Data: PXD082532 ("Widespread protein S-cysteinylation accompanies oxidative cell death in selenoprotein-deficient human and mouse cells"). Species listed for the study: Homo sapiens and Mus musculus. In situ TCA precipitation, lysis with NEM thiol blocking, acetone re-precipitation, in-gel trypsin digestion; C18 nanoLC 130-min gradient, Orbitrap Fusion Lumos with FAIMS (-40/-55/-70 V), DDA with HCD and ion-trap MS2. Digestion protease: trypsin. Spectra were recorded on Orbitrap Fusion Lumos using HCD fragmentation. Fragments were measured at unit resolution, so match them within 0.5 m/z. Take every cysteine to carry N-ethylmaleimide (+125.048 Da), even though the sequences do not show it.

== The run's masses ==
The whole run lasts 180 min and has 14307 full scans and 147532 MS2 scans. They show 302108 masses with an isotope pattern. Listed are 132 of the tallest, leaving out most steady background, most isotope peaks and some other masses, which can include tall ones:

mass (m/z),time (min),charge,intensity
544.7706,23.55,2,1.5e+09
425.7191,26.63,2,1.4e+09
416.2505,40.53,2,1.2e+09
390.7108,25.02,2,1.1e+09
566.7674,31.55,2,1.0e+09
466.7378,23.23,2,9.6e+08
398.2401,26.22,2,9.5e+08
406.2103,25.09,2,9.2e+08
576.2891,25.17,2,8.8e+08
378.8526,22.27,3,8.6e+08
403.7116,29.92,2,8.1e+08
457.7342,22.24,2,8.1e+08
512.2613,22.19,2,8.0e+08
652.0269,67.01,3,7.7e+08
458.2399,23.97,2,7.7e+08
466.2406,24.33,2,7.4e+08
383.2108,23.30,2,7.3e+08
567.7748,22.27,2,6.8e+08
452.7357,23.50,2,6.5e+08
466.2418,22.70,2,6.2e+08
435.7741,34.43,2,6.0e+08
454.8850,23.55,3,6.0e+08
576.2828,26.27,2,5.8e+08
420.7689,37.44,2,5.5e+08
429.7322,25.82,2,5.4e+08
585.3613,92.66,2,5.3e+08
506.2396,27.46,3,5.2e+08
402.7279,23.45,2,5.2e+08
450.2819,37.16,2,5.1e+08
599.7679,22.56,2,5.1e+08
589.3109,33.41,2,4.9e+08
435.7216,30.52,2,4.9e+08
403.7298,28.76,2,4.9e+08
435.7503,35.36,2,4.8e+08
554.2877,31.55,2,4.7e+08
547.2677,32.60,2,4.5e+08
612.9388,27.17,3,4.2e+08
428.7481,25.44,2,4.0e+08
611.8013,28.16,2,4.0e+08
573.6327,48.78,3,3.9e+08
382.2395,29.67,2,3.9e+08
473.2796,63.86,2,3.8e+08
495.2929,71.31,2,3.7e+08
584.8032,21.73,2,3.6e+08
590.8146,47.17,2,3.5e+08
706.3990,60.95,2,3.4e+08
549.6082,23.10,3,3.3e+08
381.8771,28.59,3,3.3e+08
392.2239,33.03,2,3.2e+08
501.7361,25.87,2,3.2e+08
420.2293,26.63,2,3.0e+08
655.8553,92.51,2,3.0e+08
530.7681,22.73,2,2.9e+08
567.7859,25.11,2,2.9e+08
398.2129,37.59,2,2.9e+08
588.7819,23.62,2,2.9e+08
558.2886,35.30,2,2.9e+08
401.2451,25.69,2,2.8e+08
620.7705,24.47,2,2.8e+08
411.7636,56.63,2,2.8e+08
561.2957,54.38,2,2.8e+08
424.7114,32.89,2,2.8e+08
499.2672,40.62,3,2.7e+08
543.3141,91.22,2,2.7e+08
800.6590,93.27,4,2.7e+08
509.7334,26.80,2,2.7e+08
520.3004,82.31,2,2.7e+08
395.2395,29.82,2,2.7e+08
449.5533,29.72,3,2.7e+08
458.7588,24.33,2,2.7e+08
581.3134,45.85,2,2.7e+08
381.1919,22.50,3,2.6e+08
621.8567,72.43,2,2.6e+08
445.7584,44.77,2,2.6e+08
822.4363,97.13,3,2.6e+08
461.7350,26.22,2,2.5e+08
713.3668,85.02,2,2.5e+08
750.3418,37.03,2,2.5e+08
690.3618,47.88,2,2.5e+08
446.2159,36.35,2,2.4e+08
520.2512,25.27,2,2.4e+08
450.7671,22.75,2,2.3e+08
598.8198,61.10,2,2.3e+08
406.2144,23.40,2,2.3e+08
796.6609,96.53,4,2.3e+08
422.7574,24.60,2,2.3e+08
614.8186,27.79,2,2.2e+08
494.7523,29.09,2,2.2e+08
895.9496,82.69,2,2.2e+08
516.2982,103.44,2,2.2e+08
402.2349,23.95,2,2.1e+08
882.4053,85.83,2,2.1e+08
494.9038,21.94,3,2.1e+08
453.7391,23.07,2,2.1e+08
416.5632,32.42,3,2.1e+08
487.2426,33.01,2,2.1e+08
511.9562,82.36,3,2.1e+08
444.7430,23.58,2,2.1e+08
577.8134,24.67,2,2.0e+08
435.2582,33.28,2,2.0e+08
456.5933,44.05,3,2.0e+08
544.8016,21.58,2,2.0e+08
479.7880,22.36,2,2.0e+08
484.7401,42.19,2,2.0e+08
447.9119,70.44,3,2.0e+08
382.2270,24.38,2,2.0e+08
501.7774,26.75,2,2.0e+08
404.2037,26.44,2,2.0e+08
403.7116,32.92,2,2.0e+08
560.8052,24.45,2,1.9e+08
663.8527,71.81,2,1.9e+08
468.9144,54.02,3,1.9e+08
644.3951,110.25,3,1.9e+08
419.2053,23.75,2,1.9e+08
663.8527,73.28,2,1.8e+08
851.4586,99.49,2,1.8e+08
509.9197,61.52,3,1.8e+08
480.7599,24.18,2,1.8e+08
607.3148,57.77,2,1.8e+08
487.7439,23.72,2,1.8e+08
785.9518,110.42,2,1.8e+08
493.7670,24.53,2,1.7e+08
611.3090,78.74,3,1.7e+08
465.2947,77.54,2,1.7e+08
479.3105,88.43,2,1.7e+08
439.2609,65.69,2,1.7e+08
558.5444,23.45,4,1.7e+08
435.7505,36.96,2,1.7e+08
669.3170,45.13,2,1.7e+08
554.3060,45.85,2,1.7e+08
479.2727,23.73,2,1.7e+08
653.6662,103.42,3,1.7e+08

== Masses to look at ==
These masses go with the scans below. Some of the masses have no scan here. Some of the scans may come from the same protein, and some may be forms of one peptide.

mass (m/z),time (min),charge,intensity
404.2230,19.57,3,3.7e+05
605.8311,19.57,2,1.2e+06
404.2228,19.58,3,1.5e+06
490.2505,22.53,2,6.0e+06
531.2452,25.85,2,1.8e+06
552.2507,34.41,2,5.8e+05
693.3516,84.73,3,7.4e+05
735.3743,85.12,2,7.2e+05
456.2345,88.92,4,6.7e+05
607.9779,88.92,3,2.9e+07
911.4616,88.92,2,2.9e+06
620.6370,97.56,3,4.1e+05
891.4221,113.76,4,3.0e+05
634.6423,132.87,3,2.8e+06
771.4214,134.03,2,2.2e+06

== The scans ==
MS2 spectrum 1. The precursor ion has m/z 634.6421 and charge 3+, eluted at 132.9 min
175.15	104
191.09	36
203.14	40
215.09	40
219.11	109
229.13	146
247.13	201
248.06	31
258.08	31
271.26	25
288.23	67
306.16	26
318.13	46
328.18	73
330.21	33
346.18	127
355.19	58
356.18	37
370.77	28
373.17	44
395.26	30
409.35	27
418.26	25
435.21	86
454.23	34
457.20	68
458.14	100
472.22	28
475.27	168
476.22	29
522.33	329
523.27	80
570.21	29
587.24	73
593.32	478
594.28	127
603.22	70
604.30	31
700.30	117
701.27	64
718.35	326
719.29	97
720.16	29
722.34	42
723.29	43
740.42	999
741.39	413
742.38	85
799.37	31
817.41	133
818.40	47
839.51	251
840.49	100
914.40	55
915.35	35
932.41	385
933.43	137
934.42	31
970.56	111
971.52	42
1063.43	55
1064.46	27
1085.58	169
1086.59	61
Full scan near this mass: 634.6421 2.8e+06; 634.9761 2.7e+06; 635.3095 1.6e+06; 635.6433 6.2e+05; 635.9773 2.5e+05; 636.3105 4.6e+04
Peak annotations: 175.15 = y1+, 288.23 = y2+, 435.21 = y3+, 522.33 = y4+, 593.32 = y5+, 740.42 = y6+, 370.77 = y6++, 839.51 = y7+, 970.56 = y8+, 1085.58 = y9+, 247.13 = b2+, 346.18 = b3+, 475.27 = b4+, 603.22 = b5+, 718.35 = b6+, 817.41 = b7+, 932.41 = b8+, 1063.43 = b9+, 271.26 = y2-NH3+, 418.26 = y3-NH3+, 722.34 = y6-H2O+, 229.13 = b2-H2O+, 328.18 = b3-H2O+, 457.20 = b4-H2O+, 700.30 = b6-H2O+, 914.40 = b8-H2O+, 219.11 = a2+, 318.13 = a3+, 476.22 = b4+ isotope, 523.27 = y4+ isotope, 594.28 = y5+ isotope, 604.30 = b5+ isotope, 719.29 = b6+ isotope, 741.39 = y6+ isotope, 818.40 = b7+ isotope, 840.49 = y7+ isotope, 915.35 = b8-H2O+ isotope, 933.43 = b8+ isotope, 971.52 = y8+ isotope, 1064.46 = b9+ isotope, 1086.59 = y9+ isotope
Likeliest peptide: (ac)-FGVEQDVDMVFASFIR
Assignment confidence: strong, 85%
From: Pyruvate kinase PKM (PKM, P14618, Homo sapiens)

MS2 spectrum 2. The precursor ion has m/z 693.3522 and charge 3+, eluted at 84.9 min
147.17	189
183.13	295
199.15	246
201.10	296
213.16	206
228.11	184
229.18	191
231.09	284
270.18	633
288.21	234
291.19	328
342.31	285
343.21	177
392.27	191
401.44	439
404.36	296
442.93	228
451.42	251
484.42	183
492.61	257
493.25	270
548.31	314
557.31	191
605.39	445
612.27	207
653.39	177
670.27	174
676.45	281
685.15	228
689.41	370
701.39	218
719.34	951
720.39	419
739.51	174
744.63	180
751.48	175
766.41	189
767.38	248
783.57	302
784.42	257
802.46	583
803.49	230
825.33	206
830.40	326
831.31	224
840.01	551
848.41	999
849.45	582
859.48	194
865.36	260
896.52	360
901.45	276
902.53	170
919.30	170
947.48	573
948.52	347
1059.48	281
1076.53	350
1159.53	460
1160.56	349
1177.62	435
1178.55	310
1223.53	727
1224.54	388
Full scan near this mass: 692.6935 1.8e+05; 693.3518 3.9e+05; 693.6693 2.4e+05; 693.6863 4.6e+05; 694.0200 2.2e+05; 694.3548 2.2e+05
Peak annotations: 147.17 = y1+, 291.19 = y3+, 404.36 = y4+, 548.31 = y6+, 605.39 = y7+, 719.34 = y8+, 848.41 = y9+, 947.48 = y10+, 1076.53 = y11+, 1177.62 = y12+, 689.41 = b6+, 802.46 = b7+, 901.45 = b8+, 451.42 = b8++, 701.39 = y8-H2O+, 1059.48 = y11-NH3+, 557.31 = b10-H2O++, 720.39 = y8+ isotope, 803.49 = b7+ isotope, 849.45 = y9+ isotope, 902.53 = b8+ isotope, 948.52 = y10+ isotope, 1178.55 = y12+ isotope
Likeliest peptide: (ac)-QKGADFLVTEVENGGSLGSK
Assignment confidence: moderate, 70%
From: Pyruvate kinase PKM (PKM, P14618, Homo sapiens), if the peptide is right

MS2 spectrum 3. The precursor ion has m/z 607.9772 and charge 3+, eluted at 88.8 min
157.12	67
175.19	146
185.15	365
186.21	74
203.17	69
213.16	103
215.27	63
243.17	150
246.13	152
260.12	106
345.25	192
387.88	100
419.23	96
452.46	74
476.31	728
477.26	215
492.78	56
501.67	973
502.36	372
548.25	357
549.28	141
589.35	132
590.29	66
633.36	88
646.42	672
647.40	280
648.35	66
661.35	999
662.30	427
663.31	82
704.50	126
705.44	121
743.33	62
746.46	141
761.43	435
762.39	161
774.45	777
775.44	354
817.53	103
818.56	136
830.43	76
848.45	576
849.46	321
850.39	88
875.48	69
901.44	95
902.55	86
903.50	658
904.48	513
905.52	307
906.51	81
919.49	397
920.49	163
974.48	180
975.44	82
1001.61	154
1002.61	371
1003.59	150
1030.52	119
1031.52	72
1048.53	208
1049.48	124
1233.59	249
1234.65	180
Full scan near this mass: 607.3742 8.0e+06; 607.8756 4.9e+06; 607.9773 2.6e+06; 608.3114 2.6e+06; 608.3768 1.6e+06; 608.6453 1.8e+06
Peak annotations: 175.19 = y1+, 246.13 = y2+, 345.25 = y3+, 476.31 = y4+, 589.35 = y5+, 646.42 = y6+, 761.43 = y7+, 848.45 = y8+, 919.49 = y9+, 1048.53 = y10+, 419.23 = b3+, 548.25 = b4+, 661.35 = b5+, 774.45 = b6+, 387.88 = b6++, 903.50 = b7+, 452.46 = b7++, 974.48 = b8+, 1233.59 = b11+, 157.12 = y1-H2O+, 743.33 = y7-H2O+, 830.43 = y8-H2O+, 901.44 = y9-H2O+, 1030.52 = y10-H2O+, 633.36 = a5+, 746.46 = a6+, 875.48 = a7+, 477.26 = y4+ isotope, 549.28 = b4+ isotope, 590.29 = y5+ isotope, 647.40 = y6+ isotope, 662.30 = b5+ isotope, 762.39 = y7+ isotope, 775.44 = b6+ isotope, 849.46 = y8+ isotope, 920.49 = y9+ isotope, 975.44 = b8+ isotope, 1049.48 = y10+ isotope, 1234.65 = b11+ isotope
Likeliest peptide: RFDEILEASDGIMVAR
Assignment confidence: very strong, 99%
From: Pyruvate kinase PKM (PKM, P14618, Homo sapiens)

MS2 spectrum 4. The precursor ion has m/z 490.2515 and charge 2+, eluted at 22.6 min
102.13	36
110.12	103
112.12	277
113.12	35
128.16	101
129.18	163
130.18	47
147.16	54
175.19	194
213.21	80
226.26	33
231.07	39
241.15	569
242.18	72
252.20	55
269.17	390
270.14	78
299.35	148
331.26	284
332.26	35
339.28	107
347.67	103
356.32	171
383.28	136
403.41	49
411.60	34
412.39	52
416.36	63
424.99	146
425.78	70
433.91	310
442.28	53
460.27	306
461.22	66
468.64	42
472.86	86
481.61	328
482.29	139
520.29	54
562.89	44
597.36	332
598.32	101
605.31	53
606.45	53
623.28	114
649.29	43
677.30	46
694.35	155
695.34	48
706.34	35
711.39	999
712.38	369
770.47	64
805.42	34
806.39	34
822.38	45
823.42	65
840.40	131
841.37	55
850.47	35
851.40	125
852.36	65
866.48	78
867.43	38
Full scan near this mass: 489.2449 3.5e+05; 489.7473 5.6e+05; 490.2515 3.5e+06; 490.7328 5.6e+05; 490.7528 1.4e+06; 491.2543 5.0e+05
Peak annotations: 175.19 = y1+, 331.26 = y3+, 460.27 = y4+, 597.36 = y5+, 299.35 = y5++, 711.39 = y6+, 356.32 = y6++, 840.40 = y7+, 269.17 = b2+, 383.28 = b3+, 520.29 = b4+, 649.29 = b5+, 706.34 = b6+, 805.42 = b7+, 442.28 = y4-H2O+, 694.35 = y6-NH3+, 822.38 = y7-H2O+, 823.42 = y7-NH3+, 112.12 = a1+, 241.15 = a2+, 481.61 = precursor-H2O++, 110.12 = H immonium, 461.22 = y4+ isotope, 598.32 = y5+ isotope, 695.34 = y6-NH3+ isotope, 712.38 = y6+ isotope, 841.37 = y7+ isotope
Likeliest peptide: (+26)-IENHEGVR
Assignment confidence: moderate, 80%
From: Pyruvate kinase PKM (PKM, P14618, Homo sapiens), if the peptide is right

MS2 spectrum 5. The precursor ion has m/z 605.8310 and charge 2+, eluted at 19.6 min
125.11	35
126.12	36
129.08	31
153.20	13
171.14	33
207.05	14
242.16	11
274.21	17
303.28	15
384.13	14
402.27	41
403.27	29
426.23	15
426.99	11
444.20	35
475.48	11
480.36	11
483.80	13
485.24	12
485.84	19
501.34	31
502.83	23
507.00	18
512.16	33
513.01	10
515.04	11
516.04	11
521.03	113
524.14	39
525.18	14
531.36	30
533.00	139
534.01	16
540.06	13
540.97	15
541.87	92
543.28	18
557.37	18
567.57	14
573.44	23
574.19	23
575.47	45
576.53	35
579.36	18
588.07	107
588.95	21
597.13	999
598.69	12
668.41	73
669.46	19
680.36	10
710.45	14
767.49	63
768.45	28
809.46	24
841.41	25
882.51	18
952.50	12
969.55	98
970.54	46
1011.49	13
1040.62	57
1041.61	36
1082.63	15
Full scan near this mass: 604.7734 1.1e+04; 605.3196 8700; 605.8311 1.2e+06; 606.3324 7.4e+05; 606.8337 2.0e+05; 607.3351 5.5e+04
Peak annotations: 402.27 = y3+, 531.36 = y4+, 668.41 = y5+, 767.49 = y6+, 969.55 = y8+, 1040.62 = y9+, 521.03 = y9++, 171.14 = b1+, 444.20 = b4+, 809.46 = b7+, 533.00 = b9++, 129.08 = y1-H2O+, 597.13 = precursor-H2O++, 669.46 = y5+ isotope, 768.45 = y6+ isotope, 970.54 = y8+ isotope, 1041.61 = y9+ isotope
Likeliest peptide: (ac)-KASDVHEVRK
Assignment confidence: strong, 90%
From: Pyruvate kinase PKM (PKM, P14618, Homo sapiens)

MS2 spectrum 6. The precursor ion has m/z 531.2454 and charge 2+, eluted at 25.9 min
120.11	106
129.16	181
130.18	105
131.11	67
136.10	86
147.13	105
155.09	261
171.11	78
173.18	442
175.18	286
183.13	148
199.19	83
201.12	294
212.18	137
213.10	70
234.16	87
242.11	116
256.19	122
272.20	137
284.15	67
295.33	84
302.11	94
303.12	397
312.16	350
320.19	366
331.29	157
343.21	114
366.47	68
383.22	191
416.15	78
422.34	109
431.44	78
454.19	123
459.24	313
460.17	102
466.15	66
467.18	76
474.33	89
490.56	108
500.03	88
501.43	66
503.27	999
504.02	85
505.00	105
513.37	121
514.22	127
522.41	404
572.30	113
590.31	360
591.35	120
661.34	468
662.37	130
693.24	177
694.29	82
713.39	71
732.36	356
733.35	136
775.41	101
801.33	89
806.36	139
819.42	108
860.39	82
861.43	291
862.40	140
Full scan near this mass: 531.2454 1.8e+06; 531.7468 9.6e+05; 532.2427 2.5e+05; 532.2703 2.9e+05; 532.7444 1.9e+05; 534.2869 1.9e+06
Peak annotations: 175.18 = y1+, 312.16 = y2+, 459.24 = y3+, 590.31 = y4+, 661.34 = y5+, 331.29 = y5++, 732.36 = y6+, 861.43 = y7+, 431.44 = y7++, 201.12 = b2+, 183.13 = b2-H2O+, 383.22 = b4-H2O+, 454.19 = b5-H2O+, 173.18 = a2+, 302.11 = a3+, 522.41 = precursor-H2O++, 120.11 = F immonium, 460.17 = y3+ isotope, 591.35 = y4+ isotope, 662.37 = y5+ isotope, 733.35 = y6+ isotope, 862.40 = y7+ isotope
Likeliest peptide: EAEAAMFHR
Assignment confidence: very strong, 99%
From: a variant or close relative of Pyruvate kinase PKM (PKM, P14618, Homo sapiens)

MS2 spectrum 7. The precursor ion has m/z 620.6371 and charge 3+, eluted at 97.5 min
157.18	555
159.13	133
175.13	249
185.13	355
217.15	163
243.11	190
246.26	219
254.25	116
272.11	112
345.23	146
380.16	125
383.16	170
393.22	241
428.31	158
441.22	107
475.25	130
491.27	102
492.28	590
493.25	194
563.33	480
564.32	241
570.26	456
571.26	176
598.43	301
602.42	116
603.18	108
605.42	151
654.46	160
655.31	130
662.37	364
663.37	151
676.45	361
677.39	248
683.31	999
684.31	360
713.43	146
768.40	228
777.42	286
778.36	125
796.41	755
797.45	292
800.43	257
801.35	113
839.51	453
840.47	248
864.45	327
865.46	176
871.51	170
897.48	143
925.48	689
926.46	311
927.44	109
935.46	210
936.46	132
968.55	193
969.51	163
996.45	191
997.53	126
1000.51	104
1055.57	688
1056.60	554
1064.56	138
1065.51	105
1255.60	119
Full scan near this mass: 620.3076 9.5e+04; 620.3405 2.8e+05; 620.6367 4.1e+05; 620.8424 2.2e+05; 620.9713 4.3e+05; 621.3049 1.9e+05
Against scan 3, the neutral mass is about 37.98 Da heavier. The peaks in common include scan 3's y1+, y2+ and y3+.
Peak annotations: 175.13 = y1+, 246.26 = y2+, 345.23 = y3+, 492.28 = y4+, 605.42 = y5+, 662.37 = y6+, 777.42 = y7+, 864.45 = y8+, 935.46 = y9+, 1064.56 = y10+, 441.22 = b3+, 570.26 = b4+, 683.31 = b5+, 796.41 = b6+, 925.48 = b7+, 996.45 = b8+, 1255.60 = b11+, 157.18 = y1-H2O+, 475.25 = y4-NH3+, 768.40 = a6+, 897.48 = a7+, 493.25 = y4+ isotope, 571.26 = b4+ isotope, 663.37 = y6+ isotope, 684.31 = b5+ isotope, 797.45 = b6+ isotope, 865.46 = y8+ isotope, 926.46 = b7+ isotope, 936.46 = y9+ isotope, 997.53 = b8+ isotope
Likeliest peptide: RFDEILEASDGIM(ox)VAR, carrying a sodium ion in place of a proton (+21.982 Da) at an undetermined site
Assignment confidence: strong, 90%
From: Pyruvate kinase PKM (PKM, P14618, Homo sapiens)

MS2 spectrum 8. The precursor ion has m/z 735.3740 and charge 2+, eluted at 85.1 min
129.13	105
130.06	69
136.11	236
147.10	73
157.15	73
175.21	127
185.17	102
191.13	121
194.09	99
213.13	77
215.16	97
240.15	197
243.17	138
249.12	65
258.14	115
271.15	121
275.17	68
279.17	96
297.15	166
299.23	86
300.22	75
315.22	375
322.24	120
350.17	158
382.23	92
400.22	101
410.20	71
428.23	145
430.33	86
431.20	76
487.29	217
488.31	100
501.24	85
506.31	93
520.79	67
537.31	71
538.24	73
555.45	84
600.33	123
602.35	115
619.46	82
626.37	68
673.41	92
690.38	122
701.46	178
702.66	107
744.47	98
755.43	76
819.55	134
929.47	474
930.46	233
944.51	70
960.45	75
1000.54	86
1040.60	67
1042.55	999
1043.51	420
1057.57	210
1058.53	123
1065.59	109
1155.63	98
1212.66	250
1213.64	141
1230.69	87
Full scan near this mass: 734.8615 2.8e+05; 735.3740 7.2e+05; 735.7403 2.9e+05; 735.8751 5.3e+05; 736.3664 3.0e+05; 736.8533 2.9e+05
Peak annotations: 175.21 = y1+, 430.33 = y4+, 487.29 = y5+, 600.33 = y6+, 701.46 = y7+, 929.47 = y8+, 1042.55 = y9+, 1155.63 = y10+, 1212.66 = y11+, 258.14 = b2+, 315.22 = b3+, 428.23 = b4+, 1040.60 = b9+, 240.15 = b2-H2O+, 297.15 = b3-H2O+, 410.20 = b4-H2O+, 129.13 = a1+, 400.22 = a4+, 930.46 = y8+ isotope, 1043.51 = y9+ isotope, 1213.64 = y11+ isotope
Likeliest peptide: (ac)-NTGIICTIGPASR
Assignment confidence: strong, 85%
From: Pyruvate kinase PKM (PKM, P14618, Homo sapiens)

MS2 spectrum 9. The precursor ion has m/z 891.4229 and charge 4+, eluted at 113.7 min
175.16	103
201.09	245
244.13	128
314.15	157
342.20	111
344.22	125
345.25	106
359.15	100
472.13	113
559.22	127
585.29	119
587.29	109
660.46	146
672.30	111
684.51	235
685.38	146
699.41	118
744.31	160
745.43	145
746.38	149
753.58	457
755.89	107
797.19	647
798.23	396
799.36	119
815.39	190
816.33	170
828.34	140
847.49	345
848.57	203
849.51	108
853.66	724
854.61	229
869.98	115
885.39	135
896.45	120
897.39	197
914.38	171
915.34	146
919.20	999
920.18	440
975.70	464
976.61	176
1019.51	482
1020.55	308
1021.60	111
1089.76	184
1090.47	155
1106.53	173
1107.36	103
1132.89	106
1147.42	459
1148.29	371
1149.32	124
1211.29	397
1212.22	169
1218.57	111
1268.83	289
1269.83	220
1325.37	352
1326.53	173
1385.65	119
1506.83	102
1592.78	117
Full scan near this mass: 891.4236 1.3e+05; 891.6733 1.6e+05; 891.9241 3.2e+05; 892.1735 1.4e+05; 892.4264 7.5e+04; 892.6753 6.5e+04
Peak annotations: 175.16 = y1+, 345.25 = y3+, 587.29 = y5+, 684.51 = y6+, 847.49 = y7+, 1019.51 = y9+, 1218.57 = y11+, 660.46 = y12++, 753.58 = y14++, 1592.78 = y15+, 797.19 = y15++, 853.66 = y16++, 919.20 = y17++, 975.70 = y18++, 1089.76 = y19++, 1147.42 = y20++, 1211.29 = y22++, 1268.83 = y23++, 1325.37 = y24++, 201.09 = b2+, 559.22 = b6+, 744.31 = b8+, 815.39 = b9+, 914.38 = b10+, 1385.65 = b15+, 896.45 = b10-H2O+, 897.39 = b10-NH3+, 848.57 = y7+ isotope, 1020.55 = y9+ isotope
Likeliest peptide: AEGSDVANAVLDGADCIMLSGETAKGDYPLEAVR
Assignment confidence: very strong, 99%
From: Pyruvate kinase PKM (PKM, P14618, Homo sapiens)

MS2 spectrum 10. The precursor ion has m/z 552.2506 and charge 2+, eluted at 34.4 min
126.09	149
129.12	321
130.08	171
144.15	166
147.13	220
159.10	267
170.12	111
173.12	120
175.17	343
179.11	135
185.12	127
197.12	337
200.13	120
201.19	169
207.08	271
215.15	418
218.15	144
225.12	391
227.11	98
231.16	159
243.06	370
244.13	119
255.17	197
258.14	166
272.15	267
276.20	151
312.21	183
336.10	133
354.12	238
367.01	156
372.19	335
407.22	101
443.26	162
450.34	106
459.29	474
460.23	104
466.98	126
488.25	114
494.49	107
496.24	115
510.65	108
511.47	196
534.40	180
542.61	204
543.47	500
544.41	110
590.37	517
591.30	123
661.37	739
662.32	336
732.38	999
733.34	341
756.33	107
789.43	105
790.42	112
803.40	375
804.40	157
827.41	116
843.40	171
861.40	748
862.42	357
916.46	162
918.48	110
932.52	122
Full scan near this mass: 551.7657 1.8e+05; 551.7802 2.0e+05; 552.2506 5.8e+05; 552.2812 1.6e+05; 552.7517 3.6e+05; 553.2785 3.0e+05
Relative to scan 6, the neutral mass is about 42.01 Da heavier. The peaks in common include scan 6's y1+, y2+, y3+, y4+, y5+, y6+ and y7+. Moved by the same mass: scan 6's b2+ to 243.06.
Peak annotations: 175.17 = y1+, 312.21 = y2+, 459.29 = y3+, 590.37 = y4+, 661.37 = y5+, 732.38 = y6+, 861.40 = y7+, 932.52 = y8+, 466.98 = y8++, 243.06 = b2+, 372.19 = b3+, 443.26 = b4+, 843.40 = y7-H2O+, 225.12 = b2-H2O+, 354.12 = b3-H2O+, 496.24 = b5-H2O+, 144.15 = a1+, 215.15 = a2+, 543.47 = precursor-H2O++, 460.23 = y3+ isotope, 591.30 = y4+ isotope, 662.32 = y5+ isotope, 733.34 = y6+ isotope, 862.42 = y7+ isotope
Likeliest peptide: (ac)-EAEAAMFHR
Assignment confidence: moderate, 80%
From: a variant or close relative of Pyruvate kinase PKM (PKM, P14618, Homo sapiens), if the peptide is right

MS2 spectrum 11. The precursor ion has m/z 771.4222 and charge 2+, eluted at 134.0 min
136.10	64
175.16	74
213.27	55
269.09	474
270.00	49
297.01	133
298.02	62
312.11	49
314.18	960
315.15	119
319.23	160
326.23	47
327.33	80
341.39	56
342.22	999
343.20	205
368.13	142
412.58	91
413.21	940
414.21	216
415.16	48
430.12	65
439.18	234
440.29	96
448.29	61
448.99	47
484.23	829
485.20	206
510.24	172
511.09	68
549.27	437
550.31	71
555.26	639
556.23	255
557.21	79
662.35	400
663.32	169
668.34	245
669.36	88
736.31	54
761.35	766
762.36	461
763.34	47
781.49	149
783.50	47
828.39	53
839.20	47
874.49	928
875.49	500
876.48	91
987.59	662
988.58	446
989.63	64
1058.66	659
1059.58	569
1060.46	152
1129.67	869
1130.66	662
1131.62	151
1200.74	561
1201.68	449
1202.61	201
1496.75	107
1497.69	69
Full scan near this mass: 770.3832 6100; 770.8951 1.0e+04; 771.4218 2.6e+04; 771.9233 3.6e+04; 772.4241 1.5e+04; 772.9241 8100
Peak annotations: 175.16 = y1+, 319.23 = y3+, 448.29 = y4+, 549.27 = y5+, 662.35 = y6+, 761.35 = y7+, 874.49 = y8+, 987.59 = y9+, 1058.66 = y10+, 1129.67 = y11+, 1200.74 = y12+, 342.22 = b2+, 413.21 = b3+, 484.23 = b4+, 555.26 = b5+, 668.34 = b6+, 781.49 = b7+, 430.12 = y4-H2O+, 314.18 = a2+, 414.21 = b3+ isotope, 485.20 = b4+ isotope, 550.31 = y5+ isotope, 556.23 = b5+ isotope, 663.32 = y6+ isotope, 669.36 = b6+ isotope, 875.49 = y8+ isotope, 988.58 = y9+ isotope, 1130.66 = y11+ isotope, 1201.68 = y12+ isotope
Likeliest peptide: CLAAALIVLTESGR
Assignment confidence: very strong, 99%
From: a variant or close relative of Pyruvate kinase PKM (PKM, P14618, Homo sapiens)

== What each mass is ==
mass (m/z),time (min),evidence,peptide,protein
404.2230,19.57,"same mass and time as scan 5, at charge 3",(ac)-KASDVHEVRK,PKM
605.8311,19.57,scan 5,(ac)-KASDVHEVRK,PKM
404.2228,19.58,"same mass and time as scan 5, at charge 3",(ac)-KASDVHEVRK,PKM
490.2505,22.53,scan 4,(+26)-IENHEGVR (uncertain),"PKM, if the peptide is right"
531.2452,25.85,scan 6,EAEAAMFHR,a variant or close relative of PKM
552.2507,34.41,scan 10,(ac)-EAEAAMFHR (uncertain),"a variant or close relative of PKM, if the peptide is right"
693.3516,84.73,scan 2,(ac)-QKGADFLVTEVENGGSLGSK (uncertain),"PKM, if the peptide is right"
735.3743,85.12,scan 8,(ac)-NTGIICTIGPASR,PKM
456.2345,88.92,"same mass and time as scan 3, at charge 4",RFDEILEASDGIMVAR,PKM
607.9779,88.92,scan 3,RFDEILEASDGIMVAR,PKM
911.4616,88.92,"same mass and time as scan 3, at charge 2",RFDEILEASDGIMVAR,PKM
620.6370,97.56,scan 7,"RFDEILEASDGIM(ox)VAR plus a sodium ion in place of a proton (+21.982 Da), site not determined",PKM
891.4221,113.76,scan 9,AEGSDVANAVLDGADCIMLSGETAKGDYPLEAVR,PKM
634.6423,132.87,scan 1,(ac)-FGVEQDVDMVFASFIR,PKM
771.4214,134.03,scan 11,CLAAALIVLTESGR,a variant or close relative of PKM

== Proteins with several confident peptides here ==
- Scans 1, 3, 5, 6, 7, 8, 9 and 11: 7 peptides of Pyruvate kinase PKM (PKM, P14618, Homo sapiens) or of its close relatives. Scans 2, 4 and 10 may belong here too.